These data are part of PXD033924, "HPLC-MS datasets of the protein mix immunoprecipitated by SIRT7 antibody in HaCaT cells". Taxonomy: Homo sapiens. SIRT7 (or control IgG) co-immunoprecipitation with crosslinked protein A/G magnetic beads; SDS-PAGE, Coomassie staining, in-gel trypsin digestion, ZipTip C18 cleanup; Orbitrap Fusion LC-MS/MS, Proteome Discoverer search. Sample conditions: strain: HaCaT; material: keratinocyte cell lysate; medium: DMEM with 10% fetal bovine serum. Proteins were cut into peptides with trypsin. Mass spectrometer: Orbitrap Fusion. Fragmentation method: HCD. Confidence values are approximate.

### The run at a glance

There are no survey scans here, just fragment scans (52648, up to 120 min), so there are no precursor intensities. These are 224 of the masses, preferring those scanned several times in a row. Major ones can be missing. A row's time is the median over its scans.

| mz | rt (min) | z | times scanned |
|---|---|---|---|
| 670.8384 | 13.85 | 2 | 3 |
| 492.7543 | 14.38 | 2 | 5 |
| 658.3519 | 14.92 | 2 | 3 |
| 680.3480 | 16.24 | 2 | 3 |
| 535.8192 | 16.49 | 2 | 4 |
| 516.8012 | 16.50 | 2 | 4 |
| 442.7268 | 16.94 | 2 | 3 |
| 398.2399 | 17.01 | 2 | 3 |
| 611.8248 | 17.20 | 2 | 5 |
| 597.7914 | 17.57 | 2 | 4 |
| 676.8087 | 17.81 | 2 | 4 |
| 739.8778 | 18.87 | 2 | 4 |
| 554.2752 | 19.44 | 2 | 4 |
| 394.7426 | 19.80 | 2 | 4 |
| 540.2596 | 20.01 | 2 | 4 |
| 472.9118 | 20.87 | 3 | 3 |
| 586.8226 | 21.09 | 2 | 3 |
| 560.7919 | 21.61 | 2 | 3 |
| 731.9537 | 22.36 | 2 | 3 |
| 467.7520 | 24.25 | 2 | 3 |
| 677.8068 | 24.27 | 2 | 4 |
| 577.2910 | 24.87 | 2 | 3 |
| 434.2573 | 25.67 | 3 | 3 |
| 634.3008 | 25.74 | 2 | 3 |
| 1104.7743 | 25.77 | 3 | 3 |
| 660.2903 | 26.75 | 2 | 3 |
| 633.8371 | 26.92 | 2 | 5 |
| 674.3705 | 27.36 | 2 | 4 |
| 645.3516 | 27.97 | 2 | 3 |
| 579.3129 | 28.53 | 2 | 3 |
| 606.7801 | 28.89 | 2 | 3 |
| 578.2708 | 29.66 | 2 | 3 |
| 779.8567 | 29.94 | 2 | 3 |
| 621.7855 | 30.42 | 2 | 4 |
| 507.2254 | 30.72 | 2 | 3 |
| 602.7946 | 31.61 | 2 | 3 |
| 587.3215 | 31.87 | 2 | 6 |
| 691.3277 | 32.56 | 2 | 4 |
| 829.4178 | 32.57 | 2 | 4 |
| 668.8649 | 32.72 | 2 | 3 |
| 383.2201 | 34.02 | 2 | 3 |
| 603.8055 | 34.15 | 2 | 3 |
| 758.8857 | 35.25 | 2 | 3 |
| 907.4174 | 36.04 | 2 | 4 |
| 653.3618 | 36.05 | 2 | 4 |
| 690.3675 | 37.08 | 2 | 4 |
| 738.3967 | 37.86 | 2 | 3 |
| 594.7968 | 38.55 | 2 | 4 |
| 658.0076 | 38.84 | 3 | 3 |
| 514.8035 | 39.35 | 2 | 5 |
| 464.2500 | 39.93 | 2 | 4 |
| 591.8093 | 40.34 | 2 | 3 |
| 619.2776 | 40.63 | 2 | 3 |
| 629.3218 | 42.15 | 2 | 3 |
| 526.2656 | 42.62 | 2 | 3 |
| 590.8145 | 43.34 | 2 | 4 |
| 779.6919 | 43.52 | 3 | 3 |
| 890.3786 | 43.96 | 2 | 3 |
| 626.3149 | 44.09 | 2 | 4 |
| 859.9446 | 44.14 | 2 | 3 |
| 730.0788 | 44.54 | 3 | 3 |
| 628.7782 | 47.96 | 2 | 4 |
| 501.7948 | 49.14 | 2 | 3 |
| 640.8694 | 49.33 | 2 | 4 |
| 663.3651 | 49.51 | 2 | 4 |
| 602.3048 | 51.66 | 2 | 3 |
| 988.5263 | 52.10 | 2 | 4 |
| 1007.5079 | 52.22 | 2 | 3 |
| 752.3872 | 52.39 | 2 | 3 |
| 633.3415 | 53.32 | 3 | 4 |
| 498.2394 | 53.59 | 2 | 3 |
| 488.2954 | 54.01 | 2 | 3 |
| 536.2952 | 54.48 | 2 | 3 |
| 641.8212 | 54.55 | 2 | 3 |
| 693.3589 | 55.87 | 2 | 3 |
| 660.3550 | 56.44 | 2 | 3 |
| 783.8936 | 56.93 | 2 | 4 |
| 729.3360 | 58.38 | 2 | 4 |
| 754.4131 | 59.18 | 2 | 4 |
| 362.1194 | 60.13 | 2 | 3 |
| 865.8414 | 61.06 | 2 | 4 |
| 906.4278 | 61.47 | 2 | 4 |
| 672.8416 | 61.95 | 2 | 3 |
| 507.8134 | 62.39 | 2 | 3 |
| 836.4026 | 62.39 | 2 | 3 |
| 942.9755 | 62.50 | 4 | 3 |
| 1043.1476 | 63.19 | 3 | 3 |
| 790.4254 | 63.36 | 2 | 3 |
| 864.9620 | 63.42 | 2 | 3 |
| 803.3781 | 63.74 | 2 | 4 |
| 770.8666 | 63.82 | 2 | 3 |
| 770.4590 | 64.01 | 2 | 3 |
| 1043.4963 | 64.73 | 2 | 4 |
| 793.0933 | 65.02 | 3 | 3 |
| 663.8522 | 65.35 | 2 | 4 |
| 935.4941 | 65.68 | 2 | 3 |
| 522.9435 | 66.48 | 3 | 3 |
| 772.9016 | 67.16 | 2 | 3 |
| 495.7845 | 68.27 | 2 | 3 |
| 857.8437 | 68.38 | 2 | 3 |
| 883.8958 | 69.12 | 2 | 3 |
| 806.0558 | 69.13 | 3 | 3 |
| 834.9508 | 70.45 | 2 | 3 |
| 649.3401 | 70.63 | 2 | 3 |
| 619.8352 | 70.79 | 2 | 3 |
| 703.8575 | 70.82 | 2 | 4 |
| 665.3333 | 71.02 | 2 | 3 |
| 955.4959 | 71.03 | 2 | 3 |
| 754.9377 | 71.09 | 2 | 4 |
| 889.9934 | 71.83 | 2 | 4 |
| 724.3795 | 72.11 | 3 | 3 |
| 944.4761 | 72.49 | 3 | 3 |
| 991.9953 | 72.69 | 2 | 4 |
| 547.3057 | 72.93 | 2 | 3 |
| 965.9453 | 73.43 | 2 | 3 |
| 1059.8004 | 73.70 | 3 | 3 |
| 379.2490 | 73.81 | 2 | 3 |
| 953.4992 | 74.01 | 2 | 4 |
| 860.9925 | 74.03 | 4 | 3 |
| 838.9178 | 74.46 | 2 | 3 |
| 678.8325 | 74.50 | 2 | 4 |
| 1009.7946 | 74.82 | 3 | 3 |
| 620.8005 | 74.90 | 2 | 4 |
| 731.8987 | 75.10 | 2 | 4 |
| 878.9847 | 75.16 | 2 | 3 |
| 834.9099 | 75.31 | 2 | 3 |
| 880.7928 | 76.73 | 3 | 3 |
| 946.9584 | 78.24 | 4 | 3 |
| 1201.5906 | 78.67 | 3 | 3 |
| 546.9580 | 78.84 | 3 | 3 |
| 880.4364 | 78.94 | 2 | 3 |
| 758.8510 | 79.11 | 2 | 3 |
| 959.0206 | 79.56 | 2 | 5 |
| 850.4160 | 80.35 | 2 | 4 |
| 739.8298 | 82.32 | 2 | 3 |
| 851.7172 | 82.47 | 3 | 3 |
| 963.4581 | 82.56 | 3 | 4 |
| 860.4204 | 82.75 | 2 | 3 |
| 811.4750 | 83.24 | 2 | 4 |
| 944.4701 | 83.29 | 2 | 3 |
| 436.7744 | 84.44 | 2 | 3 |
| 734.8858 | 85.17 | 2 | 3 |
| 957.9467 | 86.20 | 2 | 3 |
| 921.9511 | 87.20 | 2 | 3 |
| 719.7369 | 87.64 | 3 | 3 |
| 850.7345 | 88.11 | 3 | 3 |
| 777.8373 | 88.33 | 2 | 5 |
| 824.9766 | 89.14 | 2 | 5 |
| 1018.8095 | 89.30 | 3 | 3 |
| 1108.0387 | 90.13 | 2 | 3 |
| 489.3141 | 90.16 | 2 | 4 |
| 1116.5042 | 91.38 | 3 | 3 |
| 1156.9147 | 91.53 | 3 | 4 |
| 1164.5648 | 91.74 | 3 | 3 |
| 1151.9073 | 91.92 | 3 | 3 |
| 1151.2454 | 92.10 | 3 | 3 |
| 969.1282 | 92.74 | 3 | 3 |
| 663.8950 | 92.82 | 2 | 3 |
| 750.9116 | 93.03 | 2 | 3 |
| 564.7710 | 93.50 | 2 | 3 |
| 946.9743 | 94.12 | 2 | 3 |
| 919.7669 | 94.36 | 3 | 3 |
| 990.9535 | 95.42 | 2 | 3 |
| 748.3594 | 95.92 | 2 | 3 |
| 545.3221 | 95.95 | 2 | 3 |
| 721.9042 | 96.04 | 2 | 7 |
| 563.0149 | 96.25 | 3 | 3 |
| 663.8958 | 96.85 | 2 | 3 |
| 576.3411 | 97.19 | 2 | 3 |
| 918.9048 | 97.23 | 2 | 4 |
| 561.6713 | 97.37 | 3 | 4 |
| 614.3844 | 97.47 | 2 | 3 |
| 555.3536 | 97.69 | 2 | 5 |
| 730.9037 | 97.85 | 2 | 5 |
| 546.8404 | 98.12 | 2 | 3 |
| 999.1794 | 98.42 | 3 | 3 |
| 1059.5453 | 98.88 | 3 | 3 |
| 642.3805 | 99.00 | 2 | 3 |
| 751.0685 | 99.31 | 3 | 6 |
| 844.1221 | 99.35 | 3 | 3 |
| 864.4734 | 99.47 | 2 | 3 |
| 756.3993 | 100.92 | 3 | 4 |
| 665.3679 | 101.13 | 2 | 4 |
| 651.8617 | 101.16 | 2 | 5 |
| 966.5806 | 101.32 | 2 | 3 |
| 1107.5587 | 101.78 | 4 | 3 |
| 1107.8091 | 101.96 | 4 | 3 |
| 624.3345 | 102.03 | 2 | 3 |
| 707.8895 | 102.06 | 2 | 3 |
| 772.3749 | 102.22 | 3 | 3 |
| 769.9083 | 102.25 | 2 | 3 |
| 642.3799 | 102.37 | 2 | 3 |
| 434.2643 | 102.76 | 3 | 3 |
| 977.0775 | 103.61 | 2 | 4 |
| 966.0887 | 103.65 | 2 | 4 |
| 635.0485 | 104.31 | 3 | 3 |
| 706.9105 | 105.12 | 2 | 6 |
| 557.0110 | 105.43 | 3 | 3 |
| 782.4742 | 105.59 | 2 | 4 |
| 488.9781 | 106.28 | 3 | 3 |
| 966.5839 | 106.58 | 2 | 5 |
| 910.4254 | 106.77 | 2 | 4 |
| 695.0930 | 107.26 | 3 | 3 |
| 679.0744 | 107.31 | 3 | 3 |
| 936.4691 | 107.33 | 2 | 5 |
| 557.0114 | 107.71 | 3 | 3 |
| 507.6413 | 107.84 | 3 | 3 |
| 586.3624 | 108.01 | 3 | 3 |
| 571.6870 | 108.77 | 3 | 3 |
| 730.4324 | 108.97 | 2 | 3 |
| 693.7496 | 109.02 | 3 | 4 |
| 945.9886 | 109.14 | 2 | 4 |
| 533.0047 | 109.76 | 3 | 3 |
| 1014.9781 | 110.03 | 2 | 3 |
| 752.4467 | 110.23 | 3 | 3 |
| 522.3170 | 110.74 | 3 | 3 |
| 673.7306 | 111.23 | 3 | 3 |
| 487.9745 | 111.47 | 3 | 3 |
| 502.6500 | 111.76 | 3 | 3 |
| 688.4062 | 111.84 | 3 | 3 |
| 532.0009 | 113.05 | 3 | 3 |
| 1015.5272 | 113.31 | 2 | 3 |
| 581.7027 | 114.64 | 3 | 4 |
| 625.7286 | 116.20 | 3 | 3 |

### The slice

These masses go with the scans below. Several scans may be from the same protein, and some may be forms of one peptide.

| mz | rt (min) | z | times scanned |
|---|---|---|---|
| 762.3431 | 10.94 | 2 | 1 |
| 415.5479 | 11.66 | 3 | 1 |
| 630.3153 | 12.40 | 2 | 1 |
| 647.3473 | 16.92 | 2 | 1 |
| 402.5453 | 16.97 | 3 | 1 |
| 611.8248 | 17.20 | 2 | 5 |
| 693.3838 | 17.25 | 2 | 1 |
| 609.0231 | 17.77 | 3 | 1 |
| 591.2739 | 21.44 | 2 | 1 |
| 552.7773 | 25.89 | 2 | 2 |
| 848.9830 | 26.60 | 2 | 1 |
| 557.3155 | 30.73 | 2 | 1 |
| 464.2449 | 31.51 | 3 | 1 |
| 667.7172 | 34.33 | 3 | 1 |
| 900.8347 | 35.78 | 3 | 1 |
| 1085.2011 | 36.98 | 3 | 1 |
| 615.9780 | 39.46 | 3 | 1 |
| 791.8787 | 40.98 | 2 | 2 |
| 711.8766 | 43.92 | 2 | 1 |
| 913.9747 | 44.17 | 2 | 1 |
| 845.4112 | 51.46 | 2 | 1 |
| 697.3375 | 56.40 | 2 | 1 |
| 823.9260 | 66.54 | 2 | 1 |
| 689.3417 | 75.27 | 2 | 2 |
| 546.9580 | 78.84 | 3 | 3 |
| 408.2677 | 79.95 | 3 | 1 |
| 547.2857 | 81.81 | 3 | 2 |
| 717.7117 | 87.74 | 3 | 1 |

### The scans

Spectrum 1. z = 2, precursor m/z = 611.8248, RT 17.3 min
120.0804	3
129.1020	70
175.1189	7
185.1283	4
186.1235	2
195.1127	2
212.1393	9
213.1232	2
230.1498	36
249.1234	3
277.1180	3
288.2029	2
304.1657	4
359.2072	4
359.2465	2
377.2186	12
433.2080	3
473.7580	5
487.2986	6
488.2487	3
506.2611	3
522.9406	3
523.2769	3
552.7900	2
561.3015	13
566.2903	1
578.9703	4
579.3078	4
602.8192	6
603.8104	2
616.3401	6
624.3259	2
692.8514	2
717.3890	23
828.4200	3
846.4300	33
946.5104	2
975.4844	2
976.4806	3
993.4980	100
Peptide: TKFETEQALR (prob. 0.99)
From: Keratin, type I cytoskeletal 19 (KRT19, P08727) (or a close relative)
Peaks accounted for: imm. F (120.08), y1 (175.12), internal-AL (185.13), b2-H2O (212.14), b2-NH3 (213.12), b2 (230.15), internal-FE-CO (249.12), internal-FE (277.12), y2 (288.20), b3-H2O (359.21), b3 (377.22), y4 (487.30), b4-H2O (488.25), b4 (506.26), y9-NH3++ (552.79), y9++ (561.30), precursor-H2O++ (602.82), y5 (616.34), y6 (717.39), y7-H2O (828.42), y7 (846.43), y8-H2O (975.48), y8-NH3 (976.48), y8 (993.50)

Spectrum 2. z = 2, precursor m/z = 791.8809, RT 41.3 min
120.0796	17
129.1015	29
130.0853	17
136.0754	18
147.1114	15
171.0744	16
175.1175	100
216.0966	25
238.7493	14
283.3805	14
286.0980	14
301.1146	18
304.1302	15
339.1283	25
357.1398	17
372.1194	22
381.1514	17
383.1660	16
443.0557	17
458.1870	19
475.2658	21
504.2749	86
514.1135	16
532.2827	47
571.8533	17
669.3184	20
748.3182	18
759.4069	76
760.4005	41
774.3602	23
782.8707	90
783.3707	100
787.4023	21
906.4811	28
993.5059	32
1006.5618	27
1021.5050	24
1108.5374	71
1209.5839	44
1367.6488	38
Peptide: QSSATS(fo)SFGGLGGGSVR (prob. 0.45); else QSSATSS(fo)FGGLGGGSVR (prob. 0.45)
From: Keratin, type I cytoskeletal 19 (KRT19, P08727) (or a close relative)
Peaks accounted for, taking the likeliest candidate: imm. F (120.08), y1 (175.12), b2 (216.10), b3-NH3 (286.10), b4-NH3 (357.14), b5-NH3 (458.19), y5 (475.27), y6 (532.28), y9 (759.41), precursor-H2O++ (782.87), precursor-NH3++ (783.37), y10 (906.48), y11 (993.51), y12 (1108.54), y13 (1209.58), y15 (1367.65)

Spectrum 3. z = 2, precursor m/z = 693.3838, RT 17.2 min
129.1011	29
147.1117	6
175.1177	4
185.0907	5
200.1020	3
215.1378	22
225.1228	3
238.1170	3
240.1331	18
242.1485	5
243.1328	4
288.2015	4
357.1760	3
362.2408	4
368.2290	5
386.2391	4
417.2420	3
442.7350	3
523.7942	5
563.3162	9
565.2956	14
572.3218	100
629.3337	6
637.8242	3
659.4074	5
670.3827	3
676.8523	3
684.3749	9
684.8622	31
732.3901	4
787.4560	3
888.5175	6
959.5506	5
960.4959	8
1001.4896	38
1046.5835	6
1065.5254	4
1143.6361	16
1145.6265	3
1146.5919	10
Peptide: EIPSATQSPISKK (prob. 0.99)
From: Myb-binding protein 1A (MYBBP1A, Q9BQG0)
Peaks accounted for: y1-H2O (129.10), y1 (147.11), internal-PS (185.09), a2 (215.14), b2-H2O (225.12), b2 (243.13), internal-PSAT (357.18), y3 (362.24), y10++ (523.79), y11-H2O++ (563.32), y11++ (572.32), y6 (659.41), precursor-H2O++ (684.37), y8 (888.52), y9 (959.55), y10 (1046.58), y11 (1143.64)

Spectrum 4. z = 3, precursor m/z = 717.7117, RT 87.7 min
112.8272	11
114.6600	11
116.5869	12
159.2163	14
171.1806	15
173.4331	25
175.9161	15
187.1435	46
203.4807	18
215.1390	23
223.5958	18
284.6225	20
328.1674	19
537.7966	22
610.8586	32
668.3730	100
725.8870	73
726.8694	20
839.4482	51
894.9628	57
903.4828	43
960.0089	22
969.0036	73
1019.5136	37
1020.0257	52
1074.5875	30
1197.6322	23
Peptide: ITMQNLN(deam)DRLASYLDKVR (prob. 0.45); else LTMQNLN(deam)DRLASYLDKVR (prob. 0.45)
From: Keratin, type I cytoskeletal 19 (KRT19, P08727) (or a close relative)
Peaks accounted for, taking the likeliest candidate: a2 (187.14), b2 (215.14), b3-H2O (328.17), y10++ (610.86), y11++ (668.37), y12++ (725.89), y14++ (839.45), y15-NH3++ (894.96), y15++ (903.48), y16++ (969.00), y17++ (1019.51)

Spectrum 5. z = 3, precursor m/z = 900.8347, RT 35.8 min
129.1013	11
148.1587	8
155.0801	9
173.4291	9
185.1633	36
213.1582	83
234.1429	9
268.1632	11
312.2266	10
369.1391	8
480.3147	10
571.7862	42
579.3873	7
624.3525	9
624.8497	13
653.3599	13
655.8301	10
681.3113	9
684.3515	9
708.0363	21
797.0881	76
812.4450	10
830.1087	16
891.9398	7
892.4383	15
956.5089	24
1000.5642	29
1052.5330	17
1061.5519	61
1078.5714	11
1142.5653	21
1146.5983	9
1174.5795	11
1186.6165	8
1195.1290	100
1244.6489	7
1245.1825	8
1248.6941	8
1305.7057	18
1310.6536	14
Peptide: VLVPGIPGHHAAIKPAPPQTEQVESK (prob. 0.90)
From: WD repeat-containing protein 43 (WDR43, Q15061)
Peaks accounted for: y1-H2O (129.10), internal-PG (155.08), a2 (185.16), b2 (213.16), y2 (234.14), internal-PGI (268.16), b3 (312.23), y10++ (571.79), b6 (579.39), y12++ (655.83), y23+++ (797.09), y24+++ (830.11), y20++ (1061.55), y10 (1142.57), y22++ (1146.60), y23-NH3++ (1186.62), y23++ (1195.13), y12 (1310.65)

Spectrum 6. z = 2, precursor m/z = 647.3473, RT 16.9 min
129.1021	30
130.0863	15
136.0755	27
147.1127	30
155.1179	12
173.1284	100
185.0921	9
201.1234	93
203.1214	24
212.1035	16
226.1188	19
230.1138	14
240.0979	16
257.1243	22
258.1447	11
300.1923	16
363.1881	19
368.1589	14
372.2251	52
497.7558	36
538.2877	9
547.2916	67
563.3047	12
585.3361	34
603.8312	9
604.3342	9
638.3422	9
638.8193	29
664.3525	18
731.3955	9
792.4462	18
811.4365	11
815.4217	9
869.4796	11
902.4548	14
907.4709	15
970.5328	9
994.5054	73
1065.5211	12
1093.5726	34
Peptide: SLVSDKTSISEK (prob. 0.99)
From: Ladinin-1 (LAD1, O00515)
Peaks accounted for: y1-H2O (129.10), y1-NH3 (130.09), y1 (147.11), a2 (173.13), b2 (201.12), y2-H2O (258.14), b3 (300.19), y3 (363.19), y9++ (497.76), y10-H2O++ (538.29), y10++ (547.29), y5 (563.30), y11++ (603.83), y11++ isotope (604.33), precursor-H2O++ (638.34), y6 (664.35), b7 (731.40), y7 (792.45), y8 (907.47), y9 (994.51), y10 (1093.57)

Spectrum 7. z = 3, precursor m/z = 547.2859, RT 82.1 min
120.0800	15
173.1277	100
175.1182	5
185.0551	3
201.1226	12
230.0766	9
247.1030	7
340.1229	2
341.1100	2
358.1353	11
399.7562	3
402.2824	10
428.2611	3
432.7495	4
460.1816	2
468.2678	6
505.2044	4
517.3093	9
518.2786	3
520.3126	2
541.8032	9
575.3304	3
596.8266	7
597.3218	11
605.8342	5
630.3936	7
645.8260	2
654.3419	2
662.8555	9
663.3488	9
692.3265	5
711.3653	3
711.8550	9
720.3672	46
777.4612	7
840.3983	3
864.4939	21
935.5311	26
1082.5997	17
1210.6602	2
Peptide: SLN(deam)NQFASFIDKVR (prob. 0.50); else SLNN(deam)QFASFIDKVR (prob. 0.45)
From: Keratin, type II cytoskeletal 1 (KRT1, P04264) (or a close relative)
Peaks accounted for, taking the likeliest candidate: imm. F (120.08), a2 (173.13), y1 (175.12), b2 (201.12), internal-N(deam)N (230.08), internal-N(deam)NQ (358.14), y3 (402.28), y7++ (432.75), y8++ (468.27), internal-N(deam)NQF (505.20), y4 (517.31), y13+++ (518.28), y9++ (541.80), y10-H2O++ (596.83), y10-NH3++ (597.32), y10++ (605.83), y5 (630.39), y11-NH3++ (654.34), y11++ (662.86), y12-H2O++ (711.37), y12-NH3++ (711.86), y12++ (720.37), y6 (777.46), y7 (864.49), y8 (935.53), y9 (1082.60), y10 (1210.66)

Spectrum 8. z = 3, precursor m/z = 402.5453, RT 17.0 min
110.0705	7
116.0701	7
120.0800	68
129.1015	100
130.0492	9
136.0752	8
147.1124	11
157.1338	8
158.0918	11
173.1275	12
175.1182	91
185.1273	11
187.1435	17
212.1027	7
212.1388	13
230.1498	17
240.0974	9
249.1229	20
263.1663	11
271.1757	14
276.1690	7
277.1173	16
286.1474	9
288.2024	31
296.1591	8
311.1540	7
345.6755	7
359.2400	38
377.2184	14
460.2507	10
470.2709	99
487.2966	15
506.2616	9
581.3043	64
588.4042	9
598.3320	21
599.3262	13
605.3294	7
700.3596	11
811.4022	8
Relative to scan 1, this peptide measures about 17.02 Da lighter. Recurring here: scan 1's b2, b3, b4, y1 and y2. Moved by the same mass: that scan's y4 to 470.27, y6 to 700.36.
Peptide: TKFETEQ(-nh3)ALR (prob. 0.50)
From: Keratin, type I cytoskeletal 19 (KRT19, P08727) (or a close relative), if the peptide is right
Peaks accounted for: imm. F (120.08), internal-AL-CO (157.13), y1-NH3 (158.09), y1 (175.12), internal-AL (185.13), b2-H2O (212.14), b2 (230.15), internal-FE-CO (249.12), y2-NH3 (271.18), internal-KF (276.17), internal-FE (277.12), y2 (288.20), internal-Q(-nh3)AL (296.16), y3 (359.24), b3 (377.22), y4 (470.27), b4 (506.26), y5-H2O (581.30), y6 (700.36), y7-H2O (811.40)

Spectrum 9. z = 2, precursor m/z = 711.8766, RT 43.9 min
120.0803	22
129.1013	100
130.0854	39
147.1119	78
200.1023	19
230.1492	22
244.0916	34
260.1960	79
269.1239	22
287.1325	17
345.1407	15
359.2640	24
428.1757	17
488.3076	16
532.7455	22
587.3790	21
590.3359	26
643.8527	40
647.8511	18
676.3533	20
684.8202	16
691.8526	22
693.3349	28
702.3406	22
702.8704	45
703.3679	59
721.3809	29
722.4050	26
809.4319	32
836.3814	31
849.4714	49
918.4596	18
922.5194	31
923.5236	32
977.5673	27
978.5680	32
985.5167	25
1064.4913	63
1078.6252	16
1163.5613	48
Peptide: AGDTTKFDVEVLK (prob. 0.99)
From: Inverted formin-2 (INF2, Q27J81)
Peaks accounted for: imm. F (120.08), y1-H2O (129.10), y1-NH3 (130.09), y1 (147.11), internal-TK (230.15), b3 (244.09), y2 (260.20), b4 (345.14), y3 (359.26), b5-H2O (428.18), y4 (488.31), b10++ (532.75), y5 (587.38), y10++ (590.34), y11++ (647.85), y12++ (676.35), precursor-H2O++ (702.87), precursor-NH3++ (703.37), b8 (836.38), y7 (849.47), y8 (977.57), y8 isotope (978.57), b10 (1064.49), y9 (1078.63), b11 (1163.56)

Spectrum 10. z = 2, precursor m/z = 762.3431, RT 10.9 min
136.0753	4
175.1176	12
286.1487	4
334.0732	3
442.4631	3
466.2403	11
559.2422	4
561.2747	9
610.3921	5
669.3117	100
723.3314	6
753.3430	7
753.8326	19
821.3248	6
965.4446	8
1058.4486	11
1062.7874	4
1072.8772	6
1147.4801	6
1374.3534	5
Peptide: ADSERQNQEYQR (prob. 0.99)
From: Keratin, type I cytoskeletal 19 (KRT19, P08727) (or a close relative)
Peaks accounted for: imm. Y (136.08), y1 (175.12), y2-NH3 (286.15), y3 (466.24), b5 (559.24), y8++ (561.27), y10++ (669.31), y5 (723.33), precursor-H2O++ (753.34), precursor-NH3++ (753.83), y7 (965.44), b9 (1058.45)

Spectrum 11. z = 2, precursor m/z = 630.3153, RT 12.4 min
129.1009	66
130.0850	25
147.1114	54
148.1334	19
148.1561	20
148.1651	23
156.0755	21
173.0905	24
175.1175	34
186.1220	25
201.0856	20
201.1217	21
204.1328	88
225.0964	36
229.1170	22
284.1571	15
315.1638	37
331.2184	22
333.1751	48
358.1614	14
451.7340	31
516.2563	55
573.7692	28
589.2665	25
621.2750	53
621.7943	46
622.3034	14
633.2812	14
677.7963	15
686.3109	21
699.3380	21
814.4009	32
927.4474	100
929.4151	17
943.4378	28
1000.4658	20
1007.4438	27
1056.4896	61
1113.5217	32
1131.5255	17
Peptide: LDELRGQDEGK (prob. 0.99)
From: Surfeit locus protein 6 (SURF6, O75683)
Peaks accounted for: y1-H2O (129.10), y1-NH3 (130.09), y1 (147.11), y2-H2O (186.12), a2 (201.12), y2 (204.13), b2 (229.12), y3-H2O (315.16), y3 (333.18), b3 (358.16), y8++ (451.73), y9++ (516.26), y10++ (573.77), precursor-NH3++ (621.79), y6 (633.28), b8 (927.45), b9 (1056.49)

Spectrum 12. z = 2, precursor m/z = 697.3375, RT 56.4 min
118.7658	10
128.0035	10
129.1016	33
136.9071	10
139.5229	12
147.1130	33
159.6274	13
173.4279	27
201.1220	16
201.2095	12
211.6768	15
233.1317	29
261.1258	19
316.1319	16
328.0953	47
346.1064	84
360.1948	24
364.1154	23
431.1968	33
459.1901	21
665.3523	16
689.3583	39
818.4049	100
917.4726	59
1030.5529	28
Peptide: ESM(ox)LVEWEQVK (prob. 0.99)
From: Nuclear pore complex protein Nup93 (NUP93, Q8N1F7)
Peaks accounted for: y1-H2O (129.10), y1 (147.11), internal-M(ox)L-CO (233.13), internal-M(ox)L (261.13), b3-H2O (346.11), internal-M(ox)LV (360.19), b3 (364.12), b4-H2O (459.19), y5 (689.36), y6 (818.40), y7 (917.47), y8 (1030.55)

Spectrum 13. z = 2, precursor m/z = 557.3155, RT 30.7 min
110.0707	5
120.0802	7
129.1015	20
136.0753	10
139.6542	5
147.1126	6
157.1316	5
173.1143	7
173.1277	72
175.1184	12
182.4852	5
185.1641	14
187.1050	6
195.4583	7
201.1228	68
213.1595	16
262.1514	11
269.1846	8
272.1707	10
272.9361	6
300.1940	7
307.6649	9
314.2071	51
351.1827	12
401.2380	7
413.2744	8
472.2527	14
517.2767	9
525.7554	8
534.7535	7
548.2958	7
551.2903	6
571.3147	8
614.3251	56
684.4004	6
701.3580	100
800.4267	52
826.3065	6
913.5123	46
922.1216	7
Peptide: SILVSPTGPSR (prob. 0.99)
From: Ribosomal RNA processing protein 1 homolog B (RRP1B, Q14684)
Peaks accounted for: a2 (173.13), y1 (175.12), internal-LV-CO (185.16), b2 (201.12), internal-LV (213.16), y2 (262.15), internal-LVS (300.19), y6++ (307.66), b3 (314.21), y7++ (351.18), b4 (413.27), y5 (517.28), y6 (614.33), y7 (701.36), y8 (800.43), y9 (913.51)

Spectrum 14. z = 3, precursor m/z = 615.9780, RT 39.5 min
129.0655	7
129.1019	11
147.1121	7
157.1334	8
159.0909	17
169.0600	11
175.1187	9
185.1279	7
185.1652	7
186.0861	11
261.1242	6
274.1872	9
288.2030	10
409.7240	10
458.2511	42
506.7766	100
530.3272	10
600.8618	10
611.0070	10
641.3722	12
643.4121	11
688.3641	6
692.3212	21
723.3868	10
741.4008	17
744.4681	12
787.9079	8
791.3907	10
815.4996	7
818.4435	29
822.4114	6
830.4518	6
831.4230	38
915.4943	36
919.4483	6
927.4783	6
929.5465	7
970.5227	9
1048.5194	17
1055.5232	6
Peptide: RGALQGSAWQVSSEDVR (prob. 0.90)
From: Ribosomal biogenesis protein LAS1L (LAS1L, Q9Y4W2)
Peaks accounted for: imm. W (159.09), y1 (175.12), y2 (274.19), y6 (692.32), b8-H2O (723.39), b8 (741.40), y7 (791.39), y8 (919.45), b9 (927.48)

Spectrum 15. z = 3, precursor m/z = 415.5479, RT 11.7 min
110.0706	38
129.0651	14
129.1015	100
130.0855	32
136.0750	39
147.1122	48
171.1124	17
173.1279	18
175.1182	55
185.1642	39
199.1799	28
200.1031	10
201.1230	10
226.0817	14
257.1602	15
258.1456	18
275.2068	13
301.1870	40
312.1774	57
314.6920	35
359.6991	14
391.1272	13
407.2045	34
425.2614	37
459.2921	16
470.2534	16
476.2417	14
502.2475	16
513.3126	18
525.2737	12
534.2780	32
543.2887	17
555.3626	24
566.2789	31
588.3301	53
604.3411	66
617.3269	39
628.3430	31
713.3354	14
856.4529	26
Peptide: LGAM(ox)DIDTHKK (prob. 0.99)
From: WD repeat-containing protein 43 (WDR43, Q15061)
Peaks accounted for: imm. H (110.07), y1-H2O (129.10), y1-NH3 (130.09), y1 (147.11), b2 (171.11), y4++ (257.16), y2 (275.21), internal-GAM(ox)D (391.13), y8++ (502.25), y4 (513.31), y10-CH4SO++ (534.28), y10++ (566.28), y5 (628.34), y7 (856.45)

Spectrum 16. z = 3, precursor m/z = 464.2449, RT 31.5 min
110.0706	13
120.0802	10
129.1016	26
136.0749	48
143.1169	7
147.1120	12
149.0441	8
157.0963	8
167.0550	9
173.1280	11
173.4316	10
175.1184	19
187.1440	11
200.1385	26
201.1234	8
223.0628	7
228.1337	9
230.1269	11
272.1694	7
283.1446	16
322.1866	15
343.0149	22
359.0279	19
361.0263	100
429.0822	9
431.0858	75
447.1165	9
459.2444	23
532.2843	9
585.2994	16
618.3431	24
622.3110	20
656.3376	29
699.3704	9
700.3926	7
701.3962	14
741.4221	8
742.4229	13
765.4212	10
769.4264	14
Peptide: AIRDEAIYHFR (prob. 0.99)
From: Complex I intermediate-associated protein 30, mitochondrial (NDUFAF1, Q9Y375)
Peaks accounted for: imm. H (110.07), imm. F (120.08), imm. Y (136.07), y1 (175.12), y3++ (230.13), y2 (322.19), y3 (459.24), b5 (585.30), y4 (622.31), b6 (656.34), a7 (741.42), b7 (769.43)

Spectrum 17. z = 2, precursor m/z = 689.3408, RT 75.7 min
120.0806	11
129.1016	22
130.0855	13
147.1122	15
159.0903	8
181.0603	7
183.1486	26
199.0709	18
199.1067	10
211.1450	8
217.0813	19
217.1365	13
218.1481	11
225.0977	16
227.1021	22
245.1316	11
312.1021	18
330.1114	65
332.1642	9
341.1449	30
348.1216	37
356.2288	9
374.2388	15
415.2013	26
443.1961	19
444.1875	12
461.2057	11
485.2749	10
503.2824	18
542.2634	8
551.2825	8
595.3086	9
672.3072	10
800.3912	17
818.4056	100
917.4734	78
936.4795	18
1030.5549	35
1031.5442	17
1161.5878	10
Against scan 12, this peptide measures about 15.99 Da lighter. The peaks in common include that scan's y1, y6, y7 and y8. Moved by the same mass: scan 12's b3 to 348.12.
Peptide: ESMLVEWEQVK (prob. 0.99)
From: Nuclear pore complex protein Nup93 (NUP93, Q8N1F7)
Peaks accounted for: y1-H2O (129.10), y1-NH3 (130.09), y1 (147.11), imm. W (159.09), b2-H2O (199.07), b2 (217.08), internal-ML-CO (217.14), internal-ML (245.13), b3-H2O (330.11), internal-SML (332.16), b3 (348.12), y3-H2O (356.23), y3 (374.24), b4-H2O (443.20), internal-WEQ (444.19), b4 (461.21), y4-H2O (485.27), y4 (503.28), b5-H2O (542.26), y6-H2O (800.39), y6 (818.41), y7 (917.47), y8 (1030.55), y9 (1161.59)

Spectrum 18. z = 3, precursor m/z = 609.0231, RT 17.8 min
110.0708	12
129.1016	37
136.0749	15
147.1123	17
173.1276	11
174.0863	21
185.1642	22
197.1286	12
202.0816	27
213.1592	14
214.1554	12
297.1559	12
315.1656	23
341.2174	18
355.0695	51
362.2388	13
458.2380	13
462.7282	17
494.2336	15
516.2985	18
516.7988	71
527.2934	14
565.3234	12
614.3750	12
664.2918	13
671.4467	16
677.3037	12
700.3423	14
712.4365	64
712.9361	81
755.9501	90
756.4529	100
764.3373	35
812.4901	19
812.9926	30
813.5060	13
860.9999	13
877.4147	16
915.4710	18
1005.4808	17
Peptide: NSLSPVQATQKPLVSKK (prob. 0.90)
From: Ladinin-1 (LAD1, O00515)
Peaks accounted for: y1-H2O (129.10), y1 (147.11), a2 (174.09), b2 (202.08), b3-H2O (297.16), b3 (315.17), y3 (362.24), y11++ (614.38), y6 (671.45), y13++ (712.44), y13++ isotope (712.94), y14++ (755.95), y14++ isotope (756.45), y15++ (812.49), y15++ isotope (812.99)

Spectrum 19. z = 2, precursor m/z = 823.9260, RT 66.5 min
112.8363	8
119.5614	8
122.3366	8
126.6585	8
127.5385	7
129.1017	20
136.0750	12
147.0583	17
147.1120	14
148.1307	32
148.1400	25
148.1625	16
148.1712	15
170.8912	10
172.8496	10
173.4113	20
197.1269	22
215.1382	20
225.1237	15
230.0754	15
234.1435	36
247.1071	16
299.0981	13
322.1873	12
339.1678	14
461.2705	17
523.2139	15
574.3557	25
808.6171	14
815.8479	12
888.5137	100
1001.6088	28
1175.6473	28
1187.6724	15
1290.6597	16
Peptide: EINDC[+71.0371]IGGTVLNISK (prob. 0.90)
From: Ribosomal L1 domain-containing protein 1 (RSL1D1, O76021)
Peaks accounted for: y1-H2O (129.10), y1 (147.11), a2 (215.14), b2-H2O (225.12), internal-ND (230.08), y2 (234.14), b3-H2O (339.17), y4 (461.27), y5 (574.36), y9 (888.51), y10 (1001.61), y11 (1175.65), y12 (1290.66)

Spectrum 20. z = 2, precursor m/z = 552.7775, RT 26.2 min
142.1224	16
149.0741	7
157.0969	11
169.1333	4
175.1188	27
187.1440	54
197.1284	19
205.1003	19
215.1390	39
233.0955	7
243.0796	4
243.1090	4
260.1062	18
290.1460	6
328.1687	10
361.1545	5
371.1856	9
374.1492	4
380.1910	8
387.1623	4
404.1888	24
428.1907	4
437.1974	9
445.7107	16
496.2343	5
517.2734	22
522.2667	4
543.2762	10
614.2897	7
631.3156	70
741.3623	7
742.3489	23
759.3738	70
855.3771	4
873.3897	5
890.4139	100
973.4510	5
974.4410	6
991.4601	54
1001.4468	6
Peptide: ITMQNLNDR (prob. 0.50); else LTMQNLNDR (prob. 0.50)
From: Keratin, type I cytoskeletal 19 (KRT19, P08727) (or a close relative)
Peaks accounted for, taking the likeliest candidate: y1 (175.12), a2 (187.14), b2-H2O (197.13), internal-TM-CO (205.10), b2 (215.14), internal-TM (233.10), internal-QN (243.11), internal-MQ (260.11), y2 (290.15), b3-H2O (328.17), internal-TMQ (361.15), y6-H2O++ (371.19), internal-MQN (374.15), y6++ (380.19), y3-NH3 (387.16), y3 (404.19), y7-NH3++ (437.20), y7++ (445.71), y8++ (496.23), y4 (517.27), y5-NH3 (614.29), y5 (631.32), y6-H2O (741.36), y6-NH3 (742.35), y6 (759.37), y7-NH3 (873.39), y7 (890.41), y8-H2O (973.45), y8-NH3 (974.44), y8 (991.46)

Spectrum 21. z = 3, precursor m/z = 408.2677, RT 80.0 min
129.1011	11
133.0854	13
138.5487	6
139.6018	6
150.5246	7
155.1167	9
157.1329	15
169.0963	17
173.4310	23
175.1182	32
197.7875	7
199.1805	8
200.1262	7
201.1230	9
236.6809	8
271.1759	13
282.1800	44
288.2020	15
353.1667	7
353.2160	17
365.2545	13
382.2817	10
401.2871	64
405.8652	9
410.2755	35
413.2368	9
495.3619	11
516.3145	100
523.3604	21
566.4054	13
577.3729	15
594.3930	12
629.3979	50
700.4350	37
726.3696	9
Peptide: KLPAIALDLLR (prob. 0.99)
From: Myb-binding protein 1A (MYBBP1A, Q9BQG0)
Peaks accounted for: internal-PA (169.10), y1 (175.12), y2-NH3 (271.18), internal-LPA (282.18), y2 (288.20), internal-PAIA (353.22), a4 (382.28), y3 (401.29), b4 (410.28), internal-IALD (413.24), a5 (495.36), y4 (516.31), b5 (523.36), a6 (566.41), b6-NH3 (577.37), b6 (594.39), y5 (629.40), y6 (700.44)

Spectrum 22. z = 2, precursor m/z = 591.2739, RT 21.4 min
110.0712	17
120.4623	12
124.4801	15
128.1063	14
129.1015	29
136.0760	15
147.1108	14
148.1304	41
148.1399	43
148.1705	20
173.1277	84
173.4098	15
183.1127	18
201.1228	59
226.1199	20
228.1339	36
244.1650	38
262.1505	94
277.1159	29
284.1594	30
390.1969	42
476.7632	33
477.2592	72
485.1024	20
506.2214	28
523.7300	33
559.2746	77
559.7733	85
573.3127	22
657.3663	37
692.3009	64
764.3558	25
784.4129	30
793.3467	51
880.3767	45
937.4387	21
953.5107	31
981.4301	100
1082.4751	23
Peptide: VTTSTWEDSR (prob. 0.99)
From: Zinc finger protein 106 (ZNF106, Q9H2Y7)
Peaks accounted for: a2 (173.13), b2-H2O (183.11), b2 (201.12), y2 (262.15), b3-H2O (284.16), y4 (506.22), y5 (692.30), y6 (793.35), y7 (880.38), y8 (981.43), y9 (1082.48)

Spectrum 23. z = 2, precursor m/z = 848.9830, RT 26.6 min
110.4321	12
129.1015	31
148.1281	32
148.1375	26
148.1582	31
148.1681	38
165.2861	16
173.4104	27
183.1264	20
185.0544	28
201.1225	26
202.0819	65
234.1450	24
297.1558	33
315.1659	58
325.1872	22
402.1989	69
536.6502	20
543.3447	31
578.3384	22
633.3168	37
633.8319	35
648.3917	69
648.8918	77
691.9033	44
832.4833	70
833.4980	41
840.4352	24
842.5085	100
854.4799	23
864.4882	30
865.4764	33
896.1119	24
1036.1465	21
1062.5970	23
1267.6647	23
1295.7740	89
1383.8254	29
Relative to scan 18, the neutral mass is about 128.10 Da lighter. Recurring here: that scan's b2 and b3. Shifted by that mass, divided by the ion's charge: scan 18's y3 to 234.15 (y2 here), y6 to 543.34 (y5 here), y13++ to 648.39 (y12++ here), y14++ to 691.90 (y13++ here).
Peptide: NSLSPVQATQKPLVSK (prob. 0.90)
From: Ladinin-1 (LAD1, O00515)
Peaks accounted for: y1-H2O (129.10), b2-NH3 (185.05), b2 (202.08), y2 (234.15), b3-H2O (297.16), b3 (315.17), internal-PVQ (325.19), b4 (402.20), y5 (543.34), y12++ (648.39), y12++ isotope (648.89), y13++ (691.90), y12 (1295.77)

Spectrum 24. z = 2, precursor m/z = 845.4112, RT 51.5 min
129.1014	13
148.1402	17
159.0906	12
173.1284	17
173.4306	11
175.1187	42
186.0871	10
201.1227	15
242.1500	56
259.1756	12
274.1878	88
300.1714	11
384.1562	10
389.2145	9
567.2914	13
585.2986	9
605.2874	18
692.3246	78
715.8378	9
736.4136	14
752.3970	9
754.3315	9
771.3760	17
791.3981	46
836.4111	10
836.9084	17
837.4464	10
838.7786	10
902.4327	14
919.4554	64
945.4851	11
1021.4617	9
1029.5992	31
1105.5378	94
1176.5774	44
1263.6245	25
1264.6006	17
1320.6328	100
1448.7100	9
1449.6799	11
Relative to scan 14, this peptide measures about 156.10 Da lighter. Recurring here: scan 14's y1, y2, y6, y7 and y8. Moved by the same mass: that scan's b8 to 585.30 (b7 here), b9 to 771.38 (b8 here).
Peptide: GALQGSAWQVSSEDVR (prob. 0.99)
From: Ribosomal biogenesis protein LAS1L (LAS1L, Q9Y4W2)
Peaks accounted for: imm. W (159.09), y1 (175.12), internal-QG (186.09), b3 (242.15), y2 (274.19), y3 (389.21), b7-H2O (567.29), b7 (585.30), y5 (605.29), y6 (692.32), y13-H2O++ (715.84), b8 (771.38), y7 (791.40), precursor-H2O++ (836.41), precursor-NH3++ (836.91), y8-NH3 (902.43), y8 (919.46), y9 (1105.54), y10 (1176.58), y12 (1320.63)

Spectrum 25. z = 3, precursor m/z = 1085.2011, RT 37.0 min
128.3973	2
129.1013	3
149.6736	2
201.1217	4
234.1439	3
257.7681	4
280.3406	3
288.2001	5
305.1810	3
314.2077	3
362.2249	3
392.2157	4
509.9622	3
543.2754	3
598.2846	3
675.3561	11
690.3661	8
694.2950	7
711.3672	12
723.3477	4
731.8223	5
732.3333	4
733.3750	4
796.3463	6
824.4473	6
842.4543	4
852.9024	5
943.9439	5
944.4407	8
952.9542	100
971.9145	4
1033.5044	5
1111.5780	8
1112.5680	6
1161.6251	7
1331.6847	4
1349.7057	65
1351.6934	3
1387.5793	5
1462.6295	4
Peptide: SRLEQEIATYRSLLEGQEDHYNNLSASK with an M+2 precursor (prob. 0.70); else SRLEQ(deam)EIATYRSLLEGQEDHYNNLSASK with an M+1 precursor (prob. 0.20)
From: Keratin, type I cytoskeletal 19 (KRT19, P08727) (or a close relative)
Peaks accounted for, taking the likeliest candidate: y1-H2O (129.10), internal-SL (201.12), y2 (234.14), y3 (305.18), internal-SLL (314.21), y4 (392.22), y13++ (731.82), y7 (733.38), y14++ (796.35), y15++ (852.90), y17-H2O++ (943.94), y17-NH3++ (944.44), y17++ (952.95), y9 (1033.50), y13 (1462.63)

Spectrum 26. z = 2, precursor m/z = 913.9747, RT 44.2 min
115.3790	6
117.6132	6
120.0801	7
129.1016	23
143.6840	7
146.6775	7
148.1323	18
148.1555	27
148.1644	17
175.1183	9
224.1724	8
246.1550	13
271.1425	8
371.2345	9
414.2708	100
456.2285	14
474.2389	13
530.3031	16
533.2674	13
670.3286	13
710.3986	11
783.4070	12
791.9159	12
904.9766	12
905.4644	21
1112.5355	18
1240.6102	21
Peptide: MLQTLKELEAHSAEAR (prob. 0.99)
From: Myb-binding protein 1A (MYBBP1A, Q9BQG0)
Peaks accounted for: y1 (175.12), y2 (246.16), b4-H2O (456.23), b4 (474.24), y5 (533.27), y6 (670.33), y14-NH3++ (783.41), y14++ (791.92), precursor-H2O++ (904.98), precursor-NH3++ (905.46), y10 (1112.54), y11 (1240.61)

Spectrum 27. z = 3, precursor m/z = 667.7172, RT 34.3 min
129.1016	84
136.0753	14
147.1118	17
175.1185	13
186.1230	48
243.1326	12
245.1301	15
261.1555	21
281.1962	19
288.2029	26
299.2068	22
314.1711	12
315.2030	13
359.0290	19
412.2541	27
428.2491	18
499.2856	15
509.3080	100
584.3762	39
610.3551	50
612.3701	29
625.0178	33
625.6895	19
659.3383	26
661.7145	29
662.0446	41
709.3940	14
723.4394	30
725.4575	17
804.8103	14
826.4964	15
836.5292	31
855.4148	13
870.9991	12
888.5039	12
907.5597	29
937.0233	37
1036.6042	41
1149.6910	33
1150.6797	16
Peptide: KPGVIDKFTSDTKPIINK (prob. 0.90)
From: Nuclear pore complex protein Nup93 (NUP93, Q8N1F7)
Peaks accounted for: y1-H2O (129.10), y1 (147.11), y2 (261.16), y9-H2O++ (499.29), y5 (584.38), b6 (610.36), y17+++ (625.02), precursor-H2O+++ (661.71), precursor-NH3+++ (662.04), b13++ (709.39), b16++ (871.00), y16++ (888.50), y17++ (937.02)
Probable co-eluting peptide: GKLEAIITPPPAK, charge 2, m/z 667.91; its peaks: b2 (186.12), b3 (299.21), y3 (315.20), y4 (412.25), b4 (428.25), y5 (509.31), b6 (612.37), y7 (723.44), b7 (725.46), y8 (836.53), y9 (907.56), y10 (1036.60), y11 (1149.69)

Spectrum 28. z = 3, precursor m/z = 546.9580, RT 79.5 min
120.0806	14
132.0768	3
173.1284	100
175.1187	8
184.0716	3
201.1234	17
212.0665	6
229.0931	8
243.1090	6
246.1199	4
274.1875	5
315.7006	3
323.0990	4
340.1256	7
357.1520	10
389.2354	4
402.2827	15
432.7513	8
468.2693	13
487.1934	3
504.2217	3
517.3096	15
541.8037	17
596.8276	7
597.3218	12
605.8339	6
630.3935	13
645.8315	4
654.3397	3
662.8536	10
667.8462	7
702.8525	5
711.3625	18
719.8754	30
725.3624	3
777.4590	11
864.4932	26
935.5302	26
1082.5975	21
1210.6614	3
Peptide: SLNNQFASFIDKVR (prob. 0.99)
From: Keratin, type II cytoskeletal 1 (KRT1, P04264) (or a close relative)
Peaks accounted for: imm. F (120.08), a2 (173.13), y1 (175.12), b2 (201.12), internal-NN (229.09), internal-NQ (243.11), y2 (274.19), y5++ (315.70), internal-NNQ (357.15), y6++ (389.24), y3 (402.28), y7++ (432.75), y8++ (468.27), internal-NNQF (504.22), y4 (517.31), y9++ (541.80), y10-H2O++ (596.83), y10-NH3++ (597.32), y10++ (605.83), y5 (630.39), y11-NH3++ (654.34), y11++ (662.85), y12-NH3++ (711.36), y12++ (719.88), y6 (777.46), y7 (864.49), y8 (935.53), y9 (1082.60), y10 (1210.66)

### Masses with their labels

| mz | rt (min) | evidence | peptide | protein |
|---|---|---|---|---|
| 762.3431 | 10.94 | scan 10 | ADSERQNQEYQR | KRT19 (or a close relative) |
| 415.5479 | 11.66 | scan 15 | LGAM(ox)DIDTHKK | WDR43 |
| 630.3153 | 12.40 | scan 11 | LDELRGQDEGK | SURF6 |
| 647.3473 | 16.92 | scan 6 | SLVSDKTSISEK | LAD1 |
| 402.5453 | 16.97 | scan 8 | TKFETEQ(-nh3)ALR (uncertain) | KRT19 (or a close relative), if the peptide is right |
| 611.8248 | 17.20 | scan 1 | TKFETEQALR | KRT19 (or a close relative) |
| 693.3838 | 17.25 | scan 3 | EIPSATQSPISKK | MYBBP1A |
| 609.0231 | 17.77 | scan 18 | NSLSPVQATQKPLVSKK | LAD1 |
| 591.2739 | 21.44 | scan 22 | VTTSTWEDSR | ZNF106 |
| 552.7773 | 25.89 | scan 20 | ITMQNLNDR (I or L uncertain) | KRT19 (or a close relative) |
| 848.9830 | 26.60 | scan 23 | NSLSPVQATQKPLVSK | LAD1 |
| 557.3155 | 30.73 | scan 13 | SILVSPTGPSR | RRP1B |
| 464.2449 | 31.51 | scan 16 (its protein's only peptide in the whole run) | AIRDEAIYHFR | NDUFAF1 (rests on one peptide) |
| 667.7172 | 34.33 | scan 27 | KPGVIDKFTSDTKPIINK | NUP93 |
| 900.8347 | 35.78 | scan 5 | VLVPGIPGHHAAIKPAPPQTEQVESK | WDR43 |
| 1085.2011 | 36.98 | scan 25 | SRLEQEIATYRSLLEGQEDHYNNLSASK with an M+2 precursor (uncertain) | KRT19 (or a close relative) |
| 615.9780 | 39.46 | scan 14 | RGALQGSAWQVSSEDVR | LAS1L |
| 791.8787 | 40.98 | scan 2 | QSSATS(fo)SFGGLGGGSVR (site uncertain) | KRT19 (or a close relative) |
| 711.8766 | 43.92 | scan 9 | AGDTTKFDVEVLK | INF2 |
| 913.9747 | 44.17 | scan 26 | MLQTLKELEAHSAEAR | MYBBP1A |
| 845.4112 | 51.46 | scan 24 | GALQGSAWQVSSEDVR | LAS1L |
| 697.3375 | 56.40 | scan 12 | ESM(ox)LVEWEQVK | NUP93 |
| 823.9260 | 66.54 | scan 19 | EINDC[+71.0371]IGGTVLNISK | RSL1D1 |
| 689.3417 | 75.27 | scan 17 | ESMLVEWEQVK | NUP93 |
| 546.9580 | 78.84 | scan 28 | SLNNQFASFIDKVR | KRT1 (or a close relative) |
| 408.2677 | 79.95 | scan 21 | KLPAIALDLLR | MYBBP1A |
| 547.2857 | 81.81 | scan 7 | SLN(deam)NQFASFIDKVR (site uncertain) | KRT1 (or a close relative) |
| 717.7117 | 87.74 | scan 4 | ITMQNLN(deam)DRLASYLDKVR (I or L uncertain) | KRT19 (or a close relative) |

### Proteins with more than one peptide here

- Scans 1, 2, 4, 10, 20 and 25: 6 peptides of Keratin, type I cytoskeletal 19 (KRT19, P08727). These scans cover residues 8-24, 82-99, 167-176, 354-365 and 371-398 of its 400 residues. 3 of the peptides could also come from a close relative. Scan 8 may belong here too.
- Scans 3, 21 and 26: 3 peptides of Myb-binding protein 1A (MYBBP1A, Q9BQG0). These scans cover residues 263-273, 576-591 and 1156-1168 of its 1328 residues.
- Scans 5 and 15: 2 peptides of WD repeat-containing protein 43 (WDR43, Q15061). These scans cover residues 403-428 and 442-452 of its 677 residues.
- Scans 6, 18 and 23: 3 peptides of Ladinin-1 (LAD1, O00515). These scans cover residues 120-136 and 194-205 of its 517 residues.
- Scans 12, 17 and 27: 2 peptides of Nuclear pore complex protein Nup93 (NUP93, Q8N1F7). These scans cover residues 131-141 and 594-611 of its 819 residues.
- Scans 14 and 24: 2 peptides of Ribosomal biogenesis protein LAS1L (LAS1L, Q9Y4W2). These scans cover residues 630-646 of its 734 residues.